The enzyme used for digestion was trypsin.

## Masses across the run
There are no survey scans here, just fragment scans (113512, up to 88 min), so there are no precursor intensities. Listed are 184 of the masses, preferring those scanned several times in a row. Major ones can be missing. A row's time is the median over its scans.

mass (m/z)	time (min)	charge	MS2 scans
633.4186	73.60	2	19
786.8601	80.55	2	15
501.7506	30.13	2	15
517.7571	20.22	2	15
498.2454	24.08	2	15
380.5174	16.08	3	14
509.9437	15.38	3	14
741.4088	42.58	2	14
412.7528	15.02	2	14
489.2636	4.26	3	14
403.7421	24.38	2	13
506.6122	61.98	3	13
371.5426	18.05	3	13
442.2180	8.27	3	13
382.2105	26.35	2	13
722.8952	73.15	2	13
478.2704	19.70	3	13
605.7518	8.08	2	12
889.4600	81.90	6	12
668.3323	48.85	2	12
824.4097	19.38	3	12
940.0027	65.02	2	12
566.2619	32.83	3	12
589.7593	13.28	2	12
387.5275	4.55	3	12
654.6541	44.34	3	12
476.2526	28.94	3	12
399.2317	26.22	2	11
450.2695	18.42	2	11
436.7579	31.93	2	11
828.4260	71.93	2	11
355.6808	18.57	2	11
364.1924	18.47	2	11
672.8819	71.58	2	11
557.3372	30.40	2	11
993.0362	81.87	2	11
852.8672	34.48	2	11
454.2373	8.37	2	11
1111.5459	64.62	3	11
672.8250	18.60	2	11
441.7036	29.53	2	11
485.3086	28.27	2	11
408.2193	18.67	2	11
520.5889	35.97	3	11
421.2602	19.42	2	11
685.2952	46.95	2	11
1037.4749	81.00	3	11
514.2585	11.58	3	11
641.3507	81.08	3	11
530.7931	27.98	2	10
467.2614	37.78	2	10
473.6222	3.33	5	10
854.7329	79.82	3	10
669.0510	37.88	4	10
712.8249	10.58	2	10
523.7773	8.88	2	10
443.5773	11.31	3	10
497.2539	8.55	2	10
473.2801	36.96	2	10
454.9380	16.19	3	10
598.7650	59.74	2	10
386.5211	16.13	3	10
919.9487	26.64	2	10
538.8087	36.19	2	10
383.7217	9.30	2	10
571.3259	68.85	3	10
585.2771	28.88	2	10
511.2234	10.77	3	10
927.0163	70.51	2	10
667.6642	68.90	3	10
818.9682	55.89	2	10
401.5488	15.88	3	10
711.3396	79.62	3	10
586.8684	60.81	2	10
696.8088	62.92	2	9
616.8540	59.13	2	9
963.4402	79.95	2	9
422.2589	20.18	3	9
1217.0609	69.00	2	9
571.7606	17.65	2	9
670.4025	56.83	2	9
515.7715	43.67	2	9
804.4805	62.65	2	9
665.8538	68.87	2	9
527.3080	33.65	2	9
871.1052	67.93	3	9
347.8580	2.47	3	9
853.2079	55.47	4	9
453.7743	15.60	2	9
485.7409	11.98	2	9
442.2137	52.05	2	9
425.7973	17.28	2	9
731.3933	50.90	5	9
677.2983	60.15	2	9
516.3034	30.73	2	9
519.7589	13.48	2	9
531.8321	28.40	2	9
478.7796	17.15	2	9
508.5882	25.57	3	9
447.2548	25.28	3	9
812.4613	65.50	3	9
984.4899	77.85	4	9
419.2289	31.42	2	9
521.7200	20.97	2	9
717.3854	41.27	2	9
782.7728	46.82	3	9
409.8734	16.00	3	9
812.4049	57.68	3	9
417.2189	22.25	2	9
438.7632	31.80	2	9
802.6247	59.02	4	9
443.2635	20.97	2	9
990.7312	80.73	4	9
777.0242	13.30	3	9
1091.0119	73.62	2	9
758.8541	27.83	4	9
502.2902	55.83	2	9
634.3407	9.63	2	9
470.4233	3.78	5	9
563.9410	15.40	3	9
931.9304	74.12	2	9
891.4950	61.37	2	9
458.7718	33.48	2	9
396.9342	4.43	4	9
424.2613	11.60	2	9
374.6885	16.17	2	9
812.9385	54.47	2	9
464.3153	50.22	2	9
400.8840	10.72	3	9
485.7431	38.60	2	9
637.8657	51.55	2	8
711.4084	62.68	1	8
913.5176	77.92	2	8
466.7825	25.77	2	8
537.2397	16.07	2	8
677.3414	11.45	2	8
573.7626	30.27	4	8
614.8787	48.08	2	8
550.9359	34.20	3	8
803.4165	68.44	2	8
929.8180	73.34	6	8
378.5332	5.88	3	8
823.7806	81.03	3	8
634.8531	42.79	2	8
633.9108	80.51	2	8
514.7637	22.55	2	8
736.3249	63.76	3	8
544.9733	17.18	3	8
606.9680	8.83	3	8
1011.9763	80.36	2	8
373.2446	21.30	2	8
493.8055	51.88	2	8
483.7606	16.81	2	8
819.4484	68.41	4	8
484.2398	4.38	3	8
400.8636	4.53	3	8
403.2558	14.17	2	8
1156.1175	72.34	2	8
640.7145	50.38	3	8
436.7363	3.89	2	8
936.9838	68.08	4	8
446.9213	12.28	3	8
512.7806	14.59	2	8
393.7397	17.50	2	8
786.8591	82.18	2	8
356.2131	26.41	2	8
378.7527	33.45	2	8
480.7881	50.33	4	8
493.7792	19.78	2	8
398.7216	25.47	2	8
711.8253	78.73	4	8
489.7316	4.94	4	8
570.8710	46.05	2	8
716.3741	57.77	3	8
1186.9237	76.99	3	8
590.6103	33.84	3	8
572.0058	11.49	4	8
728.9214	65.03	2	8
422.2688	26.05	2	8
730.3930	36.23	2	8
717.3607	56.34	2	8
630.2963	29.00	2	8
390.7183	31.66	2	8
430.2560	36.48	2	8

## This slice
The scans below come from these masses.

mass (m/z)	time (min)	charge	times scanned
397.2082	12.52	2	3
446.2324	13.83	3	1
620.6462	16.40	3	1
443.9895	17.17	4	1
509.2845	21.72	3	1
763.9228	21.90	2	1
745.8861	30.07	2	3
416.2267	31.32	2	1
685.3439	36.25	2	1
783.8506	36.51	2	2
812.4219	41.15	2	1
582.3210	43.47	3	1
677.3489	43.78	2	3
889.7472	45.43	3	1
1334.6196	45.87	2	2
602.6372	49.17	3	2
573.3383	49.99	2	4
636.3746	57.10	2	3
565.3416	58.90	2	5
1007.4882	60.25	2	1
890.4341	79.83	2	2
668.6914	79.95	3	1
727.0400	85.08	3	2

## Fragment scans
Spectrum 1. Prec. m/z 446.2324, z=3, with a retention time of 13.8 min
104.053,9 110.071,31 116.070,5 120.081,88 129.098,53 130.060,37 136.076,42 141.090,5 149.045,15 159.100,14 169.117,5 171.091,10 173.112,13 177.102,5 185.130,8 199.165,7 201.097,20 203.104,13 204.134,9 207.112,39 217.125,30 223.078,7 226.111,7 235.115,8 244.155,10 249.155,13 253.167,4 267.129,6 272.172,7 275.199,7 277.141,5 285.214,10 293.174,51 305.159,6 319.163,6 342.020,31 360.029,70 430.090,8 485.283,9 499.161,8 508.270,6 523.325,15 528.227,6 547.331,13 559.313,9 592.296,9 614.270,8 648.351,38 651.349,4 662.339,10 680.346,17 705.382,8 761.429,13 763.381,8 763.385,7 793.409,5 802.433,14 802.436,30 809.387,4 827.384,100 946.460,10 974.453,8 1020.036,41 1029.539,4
Fragment assignments: 592.296 = y5, 705.382 = y6 +L, 802.433 = y7 +P, 946.460 = b9, 207.112 = a2, 120.081 = imm F
Candidates, best first: {"SFEAVPLDSDKK selected as M+1": 0.35}

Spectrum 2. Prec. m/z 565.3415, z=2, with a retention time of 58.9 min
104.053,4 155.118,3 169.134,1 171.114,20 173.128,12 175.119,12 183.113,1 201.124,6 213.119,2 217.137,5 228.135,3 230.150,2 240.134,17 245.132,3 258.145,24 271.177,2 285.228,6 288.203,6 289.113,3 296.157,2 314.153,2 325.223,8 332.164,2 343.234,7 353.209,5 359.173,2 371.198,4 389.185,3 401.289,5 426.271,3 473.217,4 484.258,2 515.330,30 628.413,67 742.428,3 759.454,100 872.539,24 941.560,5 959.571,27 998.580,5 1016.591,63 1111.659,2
Fragment assignments: 175.119 = y1 +R, 288.203 = y2 +L, 401.289 = y3 +I, 515.330 = y4 +N, 628.413 = y5 +L, 759.454 = y6 +M, 872.539 = y7 +L, 959.571 = y8 +S, 1016.591 = y9 +G, 171.114 = b2 +LG, 258.145 = b3 +S, 271.177 = y2-NH3, 742.428 = y6-NH3, 941.560 = y8-H2O, 998.580 = y9-H2O, 240.134 = b3-H2O, 484.258 = b5-H2O, 230.150 = a3, 173.128 = SL-CO internal, 183.113 = SL-H2O internal, 201.124 = SL internal, 217.137 = LM-CO internal, 228.135 = LN internal, 245.132 = LM internal, 314.153 = SLM-H2O internal, 332.164 = SLM internal, 359.173 = MLN internal, 389.185 = GSLM internal, 104.053 = imm M
Candidates, best first: {"LGSLMLNILR": 0.99}

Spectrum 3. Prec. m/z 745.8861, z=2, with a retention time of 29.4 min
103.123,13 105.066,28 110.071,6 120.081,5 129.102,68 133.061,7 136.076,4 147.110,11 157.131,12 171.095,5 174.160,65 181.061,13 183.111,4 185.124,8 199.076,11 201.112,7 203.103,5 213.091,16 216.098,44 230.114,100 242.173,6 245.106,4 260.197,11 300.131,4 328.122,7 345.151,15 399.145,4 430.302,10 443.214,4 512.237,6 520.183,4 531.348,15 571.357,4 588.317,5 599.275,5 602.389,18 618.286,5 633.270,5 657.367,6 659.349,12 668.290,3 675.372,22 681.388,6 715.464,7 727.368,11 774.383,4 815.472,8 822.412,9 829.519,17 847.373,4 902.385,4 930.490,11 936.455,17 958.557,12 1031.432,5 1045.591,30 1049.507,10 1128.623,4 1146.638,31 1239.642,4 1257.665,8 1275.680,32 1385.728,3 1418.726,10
Fragment assignments: 147.110 = y1 +K, 260.197 = y2 +L, 430.302 = y4 +GI, 531.348 = y5 +T, 602.389 = y6 +A, 715.464 = y7 +L, 829.519 = y8 +N, 958.557 = y9 +E, 1045.591 = y10 +S, 1146.638 = y11 +T, 1275.680 = y12 +E, 216.098 = b2 +SQ, 129.102 = y1-H2O, 1128.623 = y11-H2O, 1257.665 = y12-H2O, 1385.728 = y13-H2O, 230.114 = ATG internal
Candidates, best first: {"SQETSENLATGILK": 0.99}

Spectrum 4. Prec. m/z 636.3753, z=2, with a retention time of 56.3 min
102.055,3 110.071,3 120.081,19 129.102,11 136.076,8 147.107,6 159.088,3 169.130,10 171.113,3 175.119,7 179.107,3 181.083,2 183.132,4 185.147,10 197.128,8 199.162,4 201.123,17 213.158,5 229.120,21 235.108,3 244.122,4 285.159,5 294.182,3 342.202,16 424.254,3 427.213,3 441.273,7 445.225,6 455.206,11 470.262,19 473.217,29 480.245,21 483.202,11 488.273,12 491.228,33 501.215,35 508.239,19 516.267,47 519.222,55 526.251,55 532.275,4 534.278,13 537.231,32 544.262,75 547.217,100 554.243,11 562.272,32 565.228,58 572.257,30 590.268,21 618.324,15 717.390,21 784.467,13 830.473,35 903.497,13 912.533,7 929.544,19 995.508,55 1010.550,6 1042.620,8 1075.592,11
Fragment assignments: 175.119 = y1 +R, 618.324 = y5, 717.390 = y6 +V, 830.473 = y7 +I, 929.544 = y8 +V, 1042.620 = y9 +L, 229.120 = b2 +DI, 342.202 = b3 +L, 441.273 = b4 +V, 201.123 = a2, 102.055 = imm E
Candidates, best first: {"DILVIVSQVER selected as M+1": 0.99}

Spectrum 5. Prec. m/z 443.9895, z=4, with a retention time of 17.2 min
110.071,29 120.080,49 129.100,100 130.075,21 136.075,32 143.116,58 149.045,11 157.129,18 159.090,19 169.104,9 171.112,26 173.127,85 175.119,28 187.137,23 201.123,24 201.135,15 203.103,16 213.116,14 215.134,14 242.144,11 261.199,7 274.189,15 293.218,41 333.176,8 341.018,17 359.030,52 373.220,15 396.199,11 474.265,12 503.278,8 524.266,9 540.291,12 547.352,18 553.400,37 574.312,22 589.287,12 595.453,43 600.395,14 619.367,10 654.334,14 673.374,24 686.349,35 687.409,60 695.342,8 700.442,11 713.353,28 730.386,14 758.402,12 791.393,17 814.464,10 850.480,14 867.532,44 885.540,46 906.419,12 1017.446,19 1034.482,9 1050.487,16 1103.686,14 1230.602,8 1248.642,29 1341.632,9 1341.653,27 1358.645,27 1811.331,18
Fragment assignments: 175.119 = y1 +R, 274.189 = y2 +V, 540.291 = y4 +HE, 654.334 = y5 +N, 791.393 = y6 +H, 396.199 = y6^2, 906.419 = y7 +D, 1034.482 = y8 +Q, 171.112 = b2 +AV, 867.532 = b8, 1017.446 = y8-NH3, 1230.602 = y10-H2O, 110.071 = imm H
Candidates, best first: {"AVLLQTLQDHNHEVR": 0.99}

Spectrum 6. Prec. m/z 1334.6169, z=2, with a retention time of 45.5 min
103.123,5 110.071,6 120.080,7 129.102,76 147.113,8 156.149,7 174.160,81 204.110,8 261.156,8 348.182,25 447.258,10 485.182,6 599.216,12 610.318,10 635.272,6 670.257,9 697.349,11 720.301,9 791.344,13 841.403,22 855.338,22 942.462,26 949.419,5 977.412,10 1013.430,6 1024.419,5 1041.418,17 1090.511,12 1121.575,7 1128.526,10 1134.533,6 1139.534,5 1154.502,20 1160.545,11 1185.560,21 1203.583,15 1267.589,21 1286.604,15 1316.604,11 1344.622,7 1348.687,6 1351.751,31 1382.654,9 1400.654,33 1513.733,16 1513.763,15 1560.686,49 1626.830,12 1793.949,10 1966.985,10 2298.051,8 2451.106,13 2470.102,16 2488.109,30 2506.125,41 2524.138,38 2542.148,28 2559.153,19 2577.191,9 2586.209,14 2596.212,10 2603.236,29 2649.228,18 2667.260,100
Fragment assignments: 147.113 = y1 +K, 261.156 = y3 +GG, 348.182 = y4 +S, 447.258 = y5 +V, 610.318 = y6 +Y, 697.349 = y7 +S, 841.403 = y9 +GS, 942.462 = y10 +T, 1128.526 = y11 +W, 1185.560 = y12 +G, 1286.604 = y13 +T, 1400.654 = y14 +N, 1513.733 = y15 +I, 1626.830 = y16 +L, 485.182 = b4, 599.216 = b5 +N, 670.257 = b6 +A, 855.338 = b8 +NA, 1041.418 = b9 +W, 1154.502 = b10 +L, 1267.589 = b11 +I, 1160.545 = b21^2, 129.102 = y1-H2O, 1382.654 = y14-H2O, 720.301 = b7-CH4SO, 791.344 = b8-CH4SO, 1090.511 = b10-CH4SO, 1203.583 = b11-CH4SO, 977.412 = b18-NH3^2, 1013.430 = a9, 110.071 = imm H
Candidates, best first: {"M[Oxidation]AEHNANAWLINTGWTGSSYVSGGK selected as M+1": 0.99}

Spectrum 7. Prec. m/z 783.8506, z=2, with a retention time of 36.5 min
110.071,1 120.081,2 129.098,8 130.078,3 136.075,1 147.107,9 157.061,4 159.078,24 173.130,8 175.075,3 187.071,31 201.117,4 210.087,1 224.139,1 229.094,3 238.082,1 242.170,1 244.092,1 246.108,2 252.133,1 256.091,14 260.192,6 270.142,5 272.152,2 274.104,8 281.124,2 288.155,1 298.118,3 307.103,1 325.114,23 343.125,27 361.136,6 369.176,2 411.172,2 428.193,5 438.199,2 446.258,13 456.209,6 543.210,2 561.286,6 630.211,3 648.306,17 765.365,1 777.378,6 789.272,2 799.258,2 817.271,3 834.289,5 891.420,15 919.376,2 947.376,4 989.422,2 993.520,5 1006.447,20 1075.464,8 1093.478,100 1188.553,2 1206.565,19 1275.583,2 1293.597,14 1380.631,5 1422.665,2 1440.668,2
Fragment assignments: none made
Candidates, best first: unknown

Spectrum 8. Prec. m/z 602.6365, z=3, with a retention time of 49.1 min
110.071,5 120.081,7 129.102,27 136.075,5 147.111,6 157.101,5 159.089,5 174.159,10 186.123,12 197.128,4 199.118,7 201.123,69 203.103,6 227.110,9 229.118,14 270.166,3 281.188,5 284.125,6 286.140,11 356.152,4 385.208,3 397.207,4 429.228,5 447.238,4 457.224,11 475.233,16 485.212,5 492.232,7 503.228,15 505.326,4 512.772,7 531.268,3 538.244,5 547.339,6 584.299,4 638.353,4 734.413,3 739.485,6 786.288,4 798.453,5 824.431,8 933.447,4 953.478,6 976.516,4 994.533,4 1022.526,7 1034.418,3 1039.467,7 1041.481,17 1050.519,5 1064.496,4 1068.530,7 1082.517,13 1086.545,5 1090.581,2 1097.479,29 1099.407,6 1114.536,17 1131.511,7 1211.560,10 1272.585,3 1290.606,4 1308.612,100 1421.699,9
Fragment assignments: 147.111 = y1 +K, 638.353 = y5, 824.431 = y6 +W, 953.478 = y7 +E, 1082.517 = y8 +E, 1211.560 = y9 +E, 1308.612 = y10 +P, 1421.699 = y11 +I, 229.118 = b2 +DL, 286.140 = b3 +G, 385.208 = b4 +V, 129.102 = y1-H2O, 1064.496 = y8-H2O, 1290.606 = y10-H2O, 201.123 = a2, 120.081 = imm F, 159.089 = imm W
Candidates, best first: {"DLGVIPEEEWDTFKK": 0.99}

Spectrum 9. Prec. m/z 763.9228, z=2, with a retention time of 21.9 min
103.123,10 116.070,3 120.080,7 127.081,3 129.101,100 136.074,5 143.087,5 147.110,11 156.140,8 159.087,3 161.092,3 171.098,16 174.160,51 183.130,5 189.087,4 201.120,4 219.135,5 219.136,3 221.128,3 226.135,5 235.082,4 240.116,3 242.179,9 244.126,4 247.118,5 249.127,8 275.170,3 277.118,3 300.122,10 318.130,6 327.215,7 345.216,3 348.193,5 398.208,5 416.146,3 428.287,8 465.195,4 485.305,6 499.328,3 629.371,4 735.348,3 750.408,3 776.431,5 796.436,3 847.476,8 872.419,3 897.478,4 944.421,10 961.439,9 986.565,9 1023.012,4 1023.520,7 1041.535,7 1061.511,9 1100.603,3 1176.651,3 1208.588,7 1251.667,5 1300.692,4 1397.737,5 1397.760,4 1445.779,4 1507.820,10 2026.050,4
Fragment assignments: 147.110 = y1 +K, 275.170 = y2 +Q, 485.305 = y4 +PL, 776.431 = y7 +FGS, 986.565 = y9 +PI, 1100.603 = y10 +N, 1300.692 = y12 +AE, 1397.737 = y13 +P, 750.408 = b7, 897.478 = b8 +F, 1041.535 = b10 +GS, 1251.667 = b12 +PL, 129.101 = y1-H2O, 1023.520 = b10-H2O, 120.080 = imm F
Candidates, best first: {"KPAENPIFGSPLQK selected as M+1": 0.99}

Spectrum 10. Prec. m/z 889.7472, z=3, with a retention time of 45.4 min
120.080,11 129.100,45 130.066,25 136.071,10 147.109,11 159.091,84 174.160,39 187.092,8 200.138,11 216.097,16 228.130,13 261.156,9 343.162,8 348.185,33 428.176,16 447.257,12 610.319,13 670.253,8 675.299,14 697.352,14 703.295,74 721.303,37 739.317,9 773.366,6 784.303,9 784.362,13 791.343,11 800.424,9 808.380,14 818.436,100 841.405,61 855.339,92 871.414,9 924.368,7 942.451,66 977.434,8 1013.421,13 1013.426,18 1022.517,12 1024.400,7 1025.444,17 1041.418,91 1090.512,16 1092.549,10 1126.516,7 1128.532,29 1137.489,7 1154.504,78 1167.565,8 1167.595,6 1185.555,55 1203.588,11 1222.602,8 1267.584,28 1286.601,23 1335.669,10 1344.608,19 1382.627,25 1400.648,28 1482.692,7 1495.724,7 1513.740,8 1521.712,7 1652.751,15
Fragment assignments: 261.156 = y3 +GGK, 348.185 = y4 +S, 447.257 = y5 +V, 610.319 = y6 +Y, 697.352 = y7 +S, 841.405 = y9 +GS, 942.451 = y10 +T, 1128.532 = y11 +W, 1185.555 = y12 +G, 1286.601 = y13 +T, 1400.648 = y14 +N, 1513.740 = y15 +I, 670.253 = b6, 784.303 = b7 +N, 855.339 = b8 +A, 428.176 = b8^2, 1041.418 = b9 +W, 1154.504 = b10 +L, 1267.584 = b11 +I, 1482.692 = b13 +NT, 1382.627 = y14-H2O, 1495.724 = y15-H2O, 791.343 = b8-CH4SO, 1024.400 = b9-NH3, 1090.512 = b10-CH4SO, 1137.489 = b10-NH3, 1203.588 = b11-CH4SO, 977.434 = b18-NH3^2, 1013.426 = a9, 1126.516 = a10, 216.097 = NT internal, 159.091 = imm W
Candidates, best first: {"M[Oxidation]AEHNANAWLINTGWTGSSYVSGGK": 0.99}

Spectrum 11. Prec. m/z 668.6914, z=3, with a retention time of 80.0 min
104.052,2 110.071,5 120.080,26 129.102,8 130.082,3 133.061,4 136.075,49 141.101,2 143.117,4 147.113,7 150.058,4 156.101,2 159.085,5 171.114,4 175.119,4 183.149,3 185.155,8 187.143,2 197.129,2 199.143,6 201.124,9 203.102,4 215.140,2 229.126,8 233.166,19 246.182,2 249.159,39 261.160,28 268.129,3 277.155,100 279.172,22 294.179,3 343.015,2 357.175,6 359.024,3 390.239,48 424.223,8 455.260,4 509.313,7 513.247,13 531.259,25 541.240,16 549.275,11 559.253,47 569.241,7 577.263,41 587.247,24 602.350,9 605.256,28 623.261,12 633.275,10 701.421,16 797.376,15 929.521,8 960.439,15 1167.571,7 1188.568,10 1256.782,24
Fragment assignments: 147.113 = y1 +K, 246.182 = y2 +V, 602.350 = y5 +EQV, 701.421 = y6 +V, 929.521 = y8 +DI, 797.376 = b6, 960.439 = b7 +Y, 1188.568 = b9 +LD, 129.102 = y1-H2O, 136.075 = imm Y
Candidates, best first: {"KYNLDYYLDIVEQVVK selected as M+2": 0.90}

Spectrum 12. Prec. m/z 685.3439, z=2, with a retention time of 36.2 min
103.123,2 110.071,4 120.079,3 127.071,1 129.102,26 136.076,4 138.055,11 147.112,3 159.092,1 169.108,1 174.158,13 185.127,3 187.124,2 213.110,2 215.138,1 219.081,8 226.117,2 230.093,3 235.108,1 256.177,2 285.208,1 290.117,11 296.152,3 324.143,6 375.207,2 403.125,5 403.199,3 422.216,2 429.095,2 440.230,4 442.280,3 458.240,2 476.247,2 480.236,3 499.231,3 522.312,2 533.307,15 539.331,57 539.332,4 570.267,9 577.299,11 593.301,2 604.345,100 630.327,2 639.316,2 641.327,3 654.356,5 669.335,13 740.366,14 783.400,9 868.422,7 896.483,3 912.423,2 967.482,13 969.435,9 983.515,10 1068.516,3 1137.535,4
Fragment assignments: 147.112 = y1 +K, 480.236 = y4 +DFA, 577.299 = y5 +P, 740.366 = y6 +Y, 868.422 = y7 +Q, 967.482 = y8 +V, 219.081 = b2 +AM[Oxidation], 290.117 = b3 +A, 403.199 = b4 +L, 630.327 = b6 +VQ, 129.102 = y1-H2O, 226.117 = b3-CH4SO, 375.207 = a4, 120.079 = imm F, 136.076 = imm Y
Candidates, best first: {"AM[Oxidation]ALVQYPDFAK": 0.99}

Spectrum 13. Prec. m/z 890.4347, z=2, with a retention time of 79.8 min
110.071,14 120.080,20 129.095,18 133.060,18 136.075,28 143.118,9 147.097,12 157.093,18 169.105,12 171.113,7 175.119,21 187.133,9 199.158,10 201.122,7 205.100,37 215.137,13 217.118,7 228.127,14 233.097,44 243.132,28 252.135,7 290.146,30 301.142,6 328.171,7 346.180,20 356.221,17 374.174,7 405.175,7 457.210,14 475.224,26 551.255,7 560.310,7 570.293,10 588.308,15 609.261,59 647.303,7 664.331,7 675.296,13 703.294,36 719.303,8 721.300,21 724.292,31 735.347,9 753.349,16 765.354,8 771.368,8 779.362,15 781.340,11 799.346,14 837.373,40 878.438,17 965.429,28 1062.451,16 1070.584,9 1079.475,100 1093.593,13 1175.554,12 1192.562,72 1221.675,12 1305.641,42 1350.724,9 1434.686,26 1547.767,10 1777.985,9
Fragment assignments: 175.119 = y1 +R, 290.146 = y2 +D, 405.175 = y3 +D, 609.261 = y5 +GF, 724.292 = y6 +D, 837.373 = y7 +L, 965.429 = y8 +Q, 1079.475 = y9 +N, 1192.562 = y10 +L, 1305.641 = y11 +L, 1434.686 = y12 +E, 1547.767 = y13 +L, 233.097 = b2 +TM, 346.180 = b3 +L, 475.224 = b4 +E, 588.308 = b5 +L, 1062.451 = y9-NH3, 328.171 = b3-H2O, 457.210 = b4-H2O, 570.293 = b5-H2O, 205.100 = a2, 560.310 = a5, 243.132 = LE internal, 356.221 = LEL internal, 374.174 = MLE internal, 120.080 = imm F
Candidates, best first: {"TMLELLNQLDGFDDR": 0.99}

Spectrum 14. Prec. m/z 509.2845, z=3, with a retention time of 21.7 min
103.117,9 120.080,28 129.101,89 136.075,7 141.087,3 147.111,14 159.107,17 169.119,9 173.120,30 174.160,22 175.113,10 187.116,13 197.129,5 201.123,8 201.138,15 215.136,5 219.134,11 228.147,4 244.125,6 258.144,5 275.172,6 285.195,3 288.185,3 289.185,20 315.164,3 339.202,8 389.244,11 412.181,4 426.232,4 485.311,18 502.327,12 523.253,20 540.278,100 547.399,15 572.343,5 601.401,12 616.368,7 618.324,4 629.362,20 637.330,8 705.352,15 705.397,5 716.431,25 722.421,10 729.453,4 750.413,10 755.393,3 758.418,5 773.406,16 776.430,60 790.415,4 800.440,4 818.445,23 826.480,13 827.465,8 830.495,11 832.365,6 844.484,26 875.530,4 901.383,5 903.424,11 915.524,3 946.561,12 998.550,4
Fragment assignments: 147.111 = y1 +K, 275.172 = y2 +Q, 485.311 = y4 +PL, 572.343 = y5 +S, 629.362 = y6 +G, 776.430 = y7 +F, 426.232 = b4, 540.278 = b5 +N, 637.330 = b6 +P, 750.413 = b7 +I, 129.101 = y1-H2O, 258.144 = y2-NH3, 758.418 = y7-H2O, 523.253 = b5-NH3, 722.421 = a7, 339.202 = PLQ internal, 412.181 = PAEN internal, 120.080 = imm F
Candidates, best first: {"KPAENPIFGSPLQK": 0.99}

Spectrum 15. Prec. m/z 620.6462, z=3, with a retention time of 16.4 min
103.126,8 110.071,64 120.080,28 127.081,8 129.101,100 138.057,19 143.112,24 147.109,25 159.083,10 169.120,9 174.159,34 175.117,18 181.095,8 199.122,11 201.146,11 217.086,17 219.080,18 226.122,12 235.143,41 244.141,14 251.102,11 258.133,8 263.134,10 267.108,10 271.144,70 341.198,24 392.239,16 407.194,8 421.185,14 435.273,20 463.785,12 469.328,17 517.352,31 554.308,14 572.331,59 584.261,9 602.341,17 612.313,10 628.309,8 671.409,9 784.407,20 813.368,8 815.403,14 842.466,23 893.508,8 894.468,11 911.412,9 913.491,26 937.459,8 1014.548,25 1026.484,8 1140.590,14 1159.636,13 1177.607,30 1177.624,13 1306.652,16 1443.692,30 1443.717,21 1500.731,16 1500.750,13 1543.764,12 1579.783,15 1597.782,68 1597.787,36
Fragment assignments: 175.117 = y1 +R, 435.273 = y3 +FI, 572.331 = y4 +H, 671.409 = y5 +V, 842.466 = y7 +GN, 913.491 = y8 +A, 1014.548 = y9 +T, 1177.607 = y10 +Y, 1306.652 = y11 +E, 1443.717 = y12 +H, 1500.731 = y13 +G, 1597.787 = y14 +P, 1579.783 = y14-H2O, 235.143 = a2, 421.185 = PGHE internal, 110.071 = imm H, 120.080 = imm F
Candidates, best first: {"VYPGHEYTAGNVHFIR": 0.99}

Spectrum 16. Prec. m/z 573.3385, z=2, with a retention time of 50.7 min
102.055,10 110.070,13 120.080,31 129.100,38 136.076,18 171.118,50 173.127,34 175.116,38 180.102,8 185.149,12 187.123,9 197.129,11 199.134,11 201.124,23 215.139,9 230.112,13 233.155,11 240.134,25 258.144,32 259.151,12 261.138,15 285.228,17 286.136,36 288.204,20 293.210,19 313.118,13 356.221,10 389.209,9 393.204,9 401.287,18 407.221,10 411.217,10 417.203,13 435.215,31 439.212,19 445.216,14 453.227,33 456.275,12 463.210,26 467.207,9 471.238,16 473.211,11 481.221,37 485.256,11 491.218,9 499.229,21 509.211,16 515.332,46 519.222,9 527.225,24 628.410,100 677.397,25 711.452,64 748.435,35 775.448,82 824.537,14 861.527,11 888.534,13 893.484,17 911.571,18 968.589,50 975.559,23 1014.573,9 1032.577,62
Against scan 2, the neutral mass is about 15.99 Da heavier. The peaks in common include that scan's b3, y1, y2, y3, y4 and y5. Moved by the same mass: scan 2's y6 to 775.448, y7 to 888.534, y8 to 975.559, y9 to 1032.577.
Fragment assignments: 175.116 = y1 +R, 288.204 = y2 +L, 401.287 = y3 +I, 515.332 = y4 +N, 628.410 = y5 +L, 775.448 = y6 +M[Oxidation], 888.534 = y7 +L, 975.559 = y8 +S, 1032.577 = y9 +G, 258.144 = b3 +LGS, 711.452 = y6-CH4SO, 824.537 = y7-CH4SO, 911.571 = y8-CH4SO, 968.589 = y9-CH4SO, 1014.573 = y9-H2O, 240.134 = b3-H2O
Candidates, best first: {"LGSLM[Oxidation]LNILR": 0.99}

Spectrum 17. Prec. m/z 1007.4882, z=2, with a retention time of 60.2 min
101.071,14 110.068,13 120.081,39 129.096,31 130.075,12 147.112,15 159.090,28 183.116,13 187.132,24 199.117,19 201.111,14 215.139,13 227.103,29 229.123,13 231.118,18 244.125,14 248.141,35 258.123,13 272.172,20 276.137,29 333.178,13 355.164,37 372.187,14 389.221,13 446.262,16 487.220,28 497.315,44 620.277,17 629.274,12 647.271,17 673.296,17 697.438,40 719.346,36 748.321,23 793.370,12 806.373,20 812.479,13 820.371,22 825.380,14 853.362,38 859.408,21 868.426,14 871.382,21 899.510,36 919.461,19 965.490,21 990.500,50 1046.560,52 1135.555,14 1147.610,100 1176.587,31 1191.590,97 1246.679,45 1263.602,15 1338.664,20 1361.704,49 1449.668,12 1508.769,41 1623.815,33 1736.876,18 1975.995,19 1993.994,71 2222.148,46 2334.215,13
Fragment assignments: 620.277 = b6, 719.346 = b7 +V, 806.373 = b8 +S, 919.461 = b9 +L, 990.500 = b10 +A, 1176.587 = b11 +W, 1263.602 = b12 +S, 1449.668 = b14 +AD, 820.371 = y8-H2O, 859.408 = b17-H2O^2, 101.071 = imm Q, 120.081 = imm F, 159.090 = imm W
Candidates, best first: {"AQDPHAVSLAWSADGQTLF": 0.90}

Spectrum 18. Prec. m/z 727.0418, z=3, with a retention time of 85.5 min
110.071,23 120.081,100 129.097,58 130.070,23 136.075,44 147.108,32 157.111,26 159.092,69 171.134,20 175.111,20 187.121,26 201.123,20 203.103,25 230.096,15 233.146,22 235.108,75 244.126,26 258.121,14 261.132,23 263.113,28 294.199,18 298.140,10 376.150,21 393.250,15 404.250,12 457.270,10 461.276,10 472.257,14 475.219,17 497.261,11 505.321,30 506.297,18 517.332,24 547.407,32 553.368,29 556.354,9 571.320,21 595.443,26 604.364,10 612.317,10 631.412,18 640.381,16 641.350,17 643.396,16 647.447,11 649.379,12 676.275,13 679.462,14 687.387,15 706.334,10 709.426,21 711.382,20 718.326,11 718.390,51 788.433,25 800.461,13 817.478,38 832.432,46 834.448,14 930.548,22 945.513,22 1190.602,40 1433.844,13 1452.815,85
Fragment assignments: 404.250 = y4, 517.332 = y5 +L, 604.364 = y6 +S, 817.478 = y8 +VN, 930.548 = y9 +I, 800.461 = y8-NH3, 457.270 = y9-NH3^2, 120.081 = imm F, 159.092 = imm W
Candidates, best first: {"NEESFVVWEQIVNSLGSLK selected as M+1": 0.80}

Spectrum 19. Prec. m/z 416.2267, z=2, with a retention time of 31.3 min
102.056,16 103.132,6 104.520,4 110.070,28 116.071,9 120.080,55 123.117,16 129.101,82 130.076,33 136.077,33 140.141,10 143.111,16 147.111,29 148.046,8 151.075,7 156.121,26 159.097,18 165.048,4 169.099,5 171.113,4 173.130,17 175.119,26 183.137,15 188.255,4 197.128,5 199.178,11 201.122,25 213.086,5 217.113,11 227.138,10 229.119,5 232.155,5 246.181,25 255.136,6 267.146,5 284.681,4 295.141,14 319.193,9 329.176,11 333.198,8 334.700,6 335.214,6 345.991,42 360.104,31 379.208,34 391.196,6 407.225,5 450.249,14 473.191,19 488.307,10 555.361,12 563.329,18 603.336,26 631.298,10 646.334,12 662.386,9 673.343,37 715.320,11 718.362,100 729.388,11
Fragment assignments: 147.111 = y1 +K, 246.181 = y2 +V, 488.307 = y4 +EI, 603.336 = y5 +D, 718.362 = y6 +D, 229.119 = b2 +ID, 473.191 = b4 +DE, 129.101 = y1-H2O, 201.122 = a2, 407.225 = precursor-H2O^2, 360.104 = DDE internal, 102.056 = imm E
Candidates, best first: {"IDDEIVK": 0.99}

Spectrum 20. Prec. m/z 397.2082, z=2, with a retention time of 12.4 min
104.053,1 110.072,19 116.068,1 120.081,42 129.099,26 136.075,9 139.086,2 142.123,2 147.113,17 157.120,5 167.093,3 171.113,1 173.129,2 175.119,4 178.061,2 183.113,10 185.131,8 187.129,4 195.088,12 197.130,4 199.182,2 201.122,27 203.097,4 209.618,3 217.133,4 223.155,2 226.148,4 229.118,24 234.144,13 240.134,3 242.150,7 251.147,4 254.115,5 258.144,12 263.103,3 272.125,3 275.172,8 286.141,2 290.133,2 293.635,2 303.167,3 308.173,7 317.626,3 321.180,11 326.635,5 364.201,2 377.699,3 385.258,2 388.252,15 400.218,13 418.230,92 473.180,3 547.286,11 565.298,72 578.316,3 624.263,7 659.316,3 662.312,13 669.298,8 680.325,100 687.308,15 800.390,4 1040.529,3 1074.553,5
Fragment assignments: 147.113 = y1 +K, 234.144 = y2 +S, 321.180 = y3 +S, 418.230 = y4 +P, 209.618 = y4^2, 565.298 = y5 +F, 680.325 = y6 +D, 229.118 = b2 +ID, 303.167 = y3-H2O, 400.218 = y4-H2O, 547.286 = y5-H2O, 662.312 = y6-H2O, 201.122 = a2, 254.115 = PSS-H2O internal, 263.103 = DF internal, 272.125 = PSS internal, 120.081 = imm F
Candidates, best first: {"IDFPSSK": 0.99}
Another precursor seems to contribute: LGHYDTLIQK (3+), giving 171.113 = b2, 275.172 = y2, 308.173 = b3, 687.308 = b6, 800.390 = b7, 1074.553 = y9

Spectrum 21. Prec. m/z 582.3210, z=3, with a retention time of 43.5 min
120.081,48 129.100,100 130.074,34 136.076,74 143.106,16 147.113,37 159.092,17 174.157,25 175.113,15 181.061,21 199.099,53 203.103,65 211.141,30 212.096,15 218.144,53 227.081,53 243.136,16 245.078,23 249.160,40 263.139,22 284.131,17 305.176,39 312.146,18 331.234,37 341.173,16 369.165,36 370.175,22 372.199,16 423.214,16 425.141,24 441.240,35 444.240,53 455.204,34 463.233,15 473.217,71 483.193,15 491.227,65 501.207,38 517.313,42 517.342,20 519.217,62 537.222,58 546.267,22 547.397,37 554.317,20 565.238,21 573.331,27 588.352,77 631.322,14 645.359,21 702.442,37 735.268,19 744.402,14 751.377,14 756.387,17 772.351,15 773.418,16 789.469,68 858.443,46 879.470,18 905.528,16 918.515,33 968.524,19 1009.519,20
Fragment assignments: 147.113 = y1 +K, 645.359 = y7, 773.418 = y8 +Q, 631.322 = b5, 744.402 = b6 +L, 858.443 = b7 +N, 756.387 = y8-NH3, 120.081 = imm F
Candidates, best first: {"ERFPTLNIQVDGGLGK selected as M+1": 0.85}

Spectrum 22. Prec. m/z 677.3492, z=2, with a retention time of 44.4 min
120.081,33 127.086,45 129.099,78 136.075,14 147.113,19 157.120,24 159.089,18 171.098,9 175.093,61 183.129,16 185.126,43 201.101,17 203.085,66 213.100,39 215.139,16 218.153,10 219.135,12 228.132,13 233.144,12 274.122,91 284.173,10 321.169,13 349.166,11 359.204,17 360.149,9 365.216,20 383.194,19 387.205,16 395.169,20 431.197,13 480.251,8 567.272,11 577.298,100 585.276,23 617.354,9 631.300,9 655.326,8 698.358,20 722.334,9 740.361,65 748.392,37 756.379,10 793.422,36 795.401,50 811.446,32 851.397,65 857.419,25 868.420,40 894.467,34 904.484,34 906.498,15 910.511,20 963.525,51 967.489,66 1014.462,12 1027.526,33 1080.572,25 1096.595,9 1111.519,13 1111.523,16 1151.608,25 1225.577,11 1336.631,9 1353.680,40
Relative to scan 12, the neutral mass is about 15.99 Da lighter. Shared peaks include that scan's y1, y5, y6, y7 and y8. Shifted by that mass: scan 12's b2 to 203.085, b3 to 274.122, b4 to 387.205.
Fragment assignments: 147.113 = y1 +K, 218.153 = y2 +A, 365.216 = y3 +F, 577.298 = y5 +PD, 740.361 = y6 +Y, 868.420 = y7 +Q, 967.489 = y8 +V, 1080.572 = y9 +L, 1151.608 = y10 +A, 203.085 = b2 +AM, 274.122 = b3 +A, 387.205 = b4 +L, 851.397 = y7-NH3, 857.419 = b8-NH3, 1353.680 = precursor, 228.132 = VQ internal, 120.081 = imm F, 136.075 = imm Y
Candidates, best first: {"AMALVQYPDFAK": 0.99}

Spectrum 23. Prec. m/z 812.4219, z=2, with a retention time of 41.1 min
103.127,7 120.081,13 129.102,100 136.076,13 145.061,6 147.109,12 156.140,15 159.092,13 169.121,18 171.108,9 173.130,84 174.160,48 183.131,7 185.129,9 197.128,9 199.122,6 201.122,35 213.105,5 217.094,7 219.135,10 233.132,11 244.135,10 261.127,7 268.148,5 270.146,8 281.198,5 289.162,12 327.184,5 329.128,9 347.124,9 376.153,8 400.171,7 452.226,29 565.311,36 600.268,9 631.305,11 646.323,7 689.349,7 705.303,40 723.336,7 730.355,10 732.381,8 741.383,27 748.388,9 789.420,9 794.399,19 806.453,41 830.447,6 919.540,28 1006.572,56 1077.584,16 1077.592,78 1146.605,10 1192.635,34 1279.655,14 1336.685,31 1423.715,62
Fragment assignments: 289.162 = y2 +NR, 452.226 = y3 +Y, 565.311 = y4 +L, 806.453 = y6 +QI, 919.540 = y7 +L, 1006.572 = y8 +S, 1077.592 = y9 +A, 1192.635 = y10 +D, 1279.655 = y11 +S, 1336.685 = y12 +G, 1423.715 = y13 +S, 201.122 = b2 +SI, 705.303 = b8, 789.420 = y6-NH3, 270.146 = b3-H2O, 600.268 = b7-H2O, 173.130 = a2, 145.061 = SG internal, 136.076 = imm Y
Candidates, best first: {"SISGSDASLQILYNR": 0.99}

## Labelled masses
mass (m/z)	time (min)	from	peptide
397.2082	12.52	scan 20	IDFPSSK
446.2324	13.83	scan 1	SFEAVPLDSDKK selected as M+1 (only a guess)
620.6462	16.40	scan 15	VYPGHEYTAGNVHFIR
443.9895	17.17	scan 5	AVLLQTLQDHNHEVR
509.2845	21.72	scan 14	KPAENPIFGSPLQK
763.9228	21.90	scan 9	KPAENPIFGSPLQK selected as M+1
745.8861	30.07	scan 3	SQETSENLATGILK
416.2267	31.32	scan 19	IDDEIVK
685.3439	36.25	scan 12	AM[Oxidation]ALVQYPDFAK
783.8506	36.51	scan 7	unassigned
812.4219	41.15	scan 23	SISGSDASLQILYNR
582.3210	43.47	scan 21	ERFPTLNIQVDGGLGK selected as M+1
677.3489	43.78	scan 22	AMALVQYPDFAK
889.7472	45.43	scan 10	M[Oxidation]AEHNANAWLINTGWTGSSYVSGGK
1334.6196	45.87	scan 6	M[Oxidation]AEHNANAWLINTGWTGSSYVSGGK selected as M+1
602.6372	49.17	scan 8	DLGVIPEEEWDTFKK
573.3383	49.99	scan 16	LGSLM[Oxidation]LNILR
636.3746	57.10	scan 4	DILVIVSQVER selected as M+1
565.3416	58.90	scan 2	LGSLMLNILR
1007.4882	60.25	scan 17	AQDPHAVSLAWSADGQTLF
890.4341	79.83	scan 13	TMLELLNQLDGFDDR
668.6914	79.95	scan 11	KYNLDYYLDIVEQVVK selected as M+2
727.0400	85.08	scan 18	NEESFVVWEQIVNSLGSLK selected as M+1 (uncertain)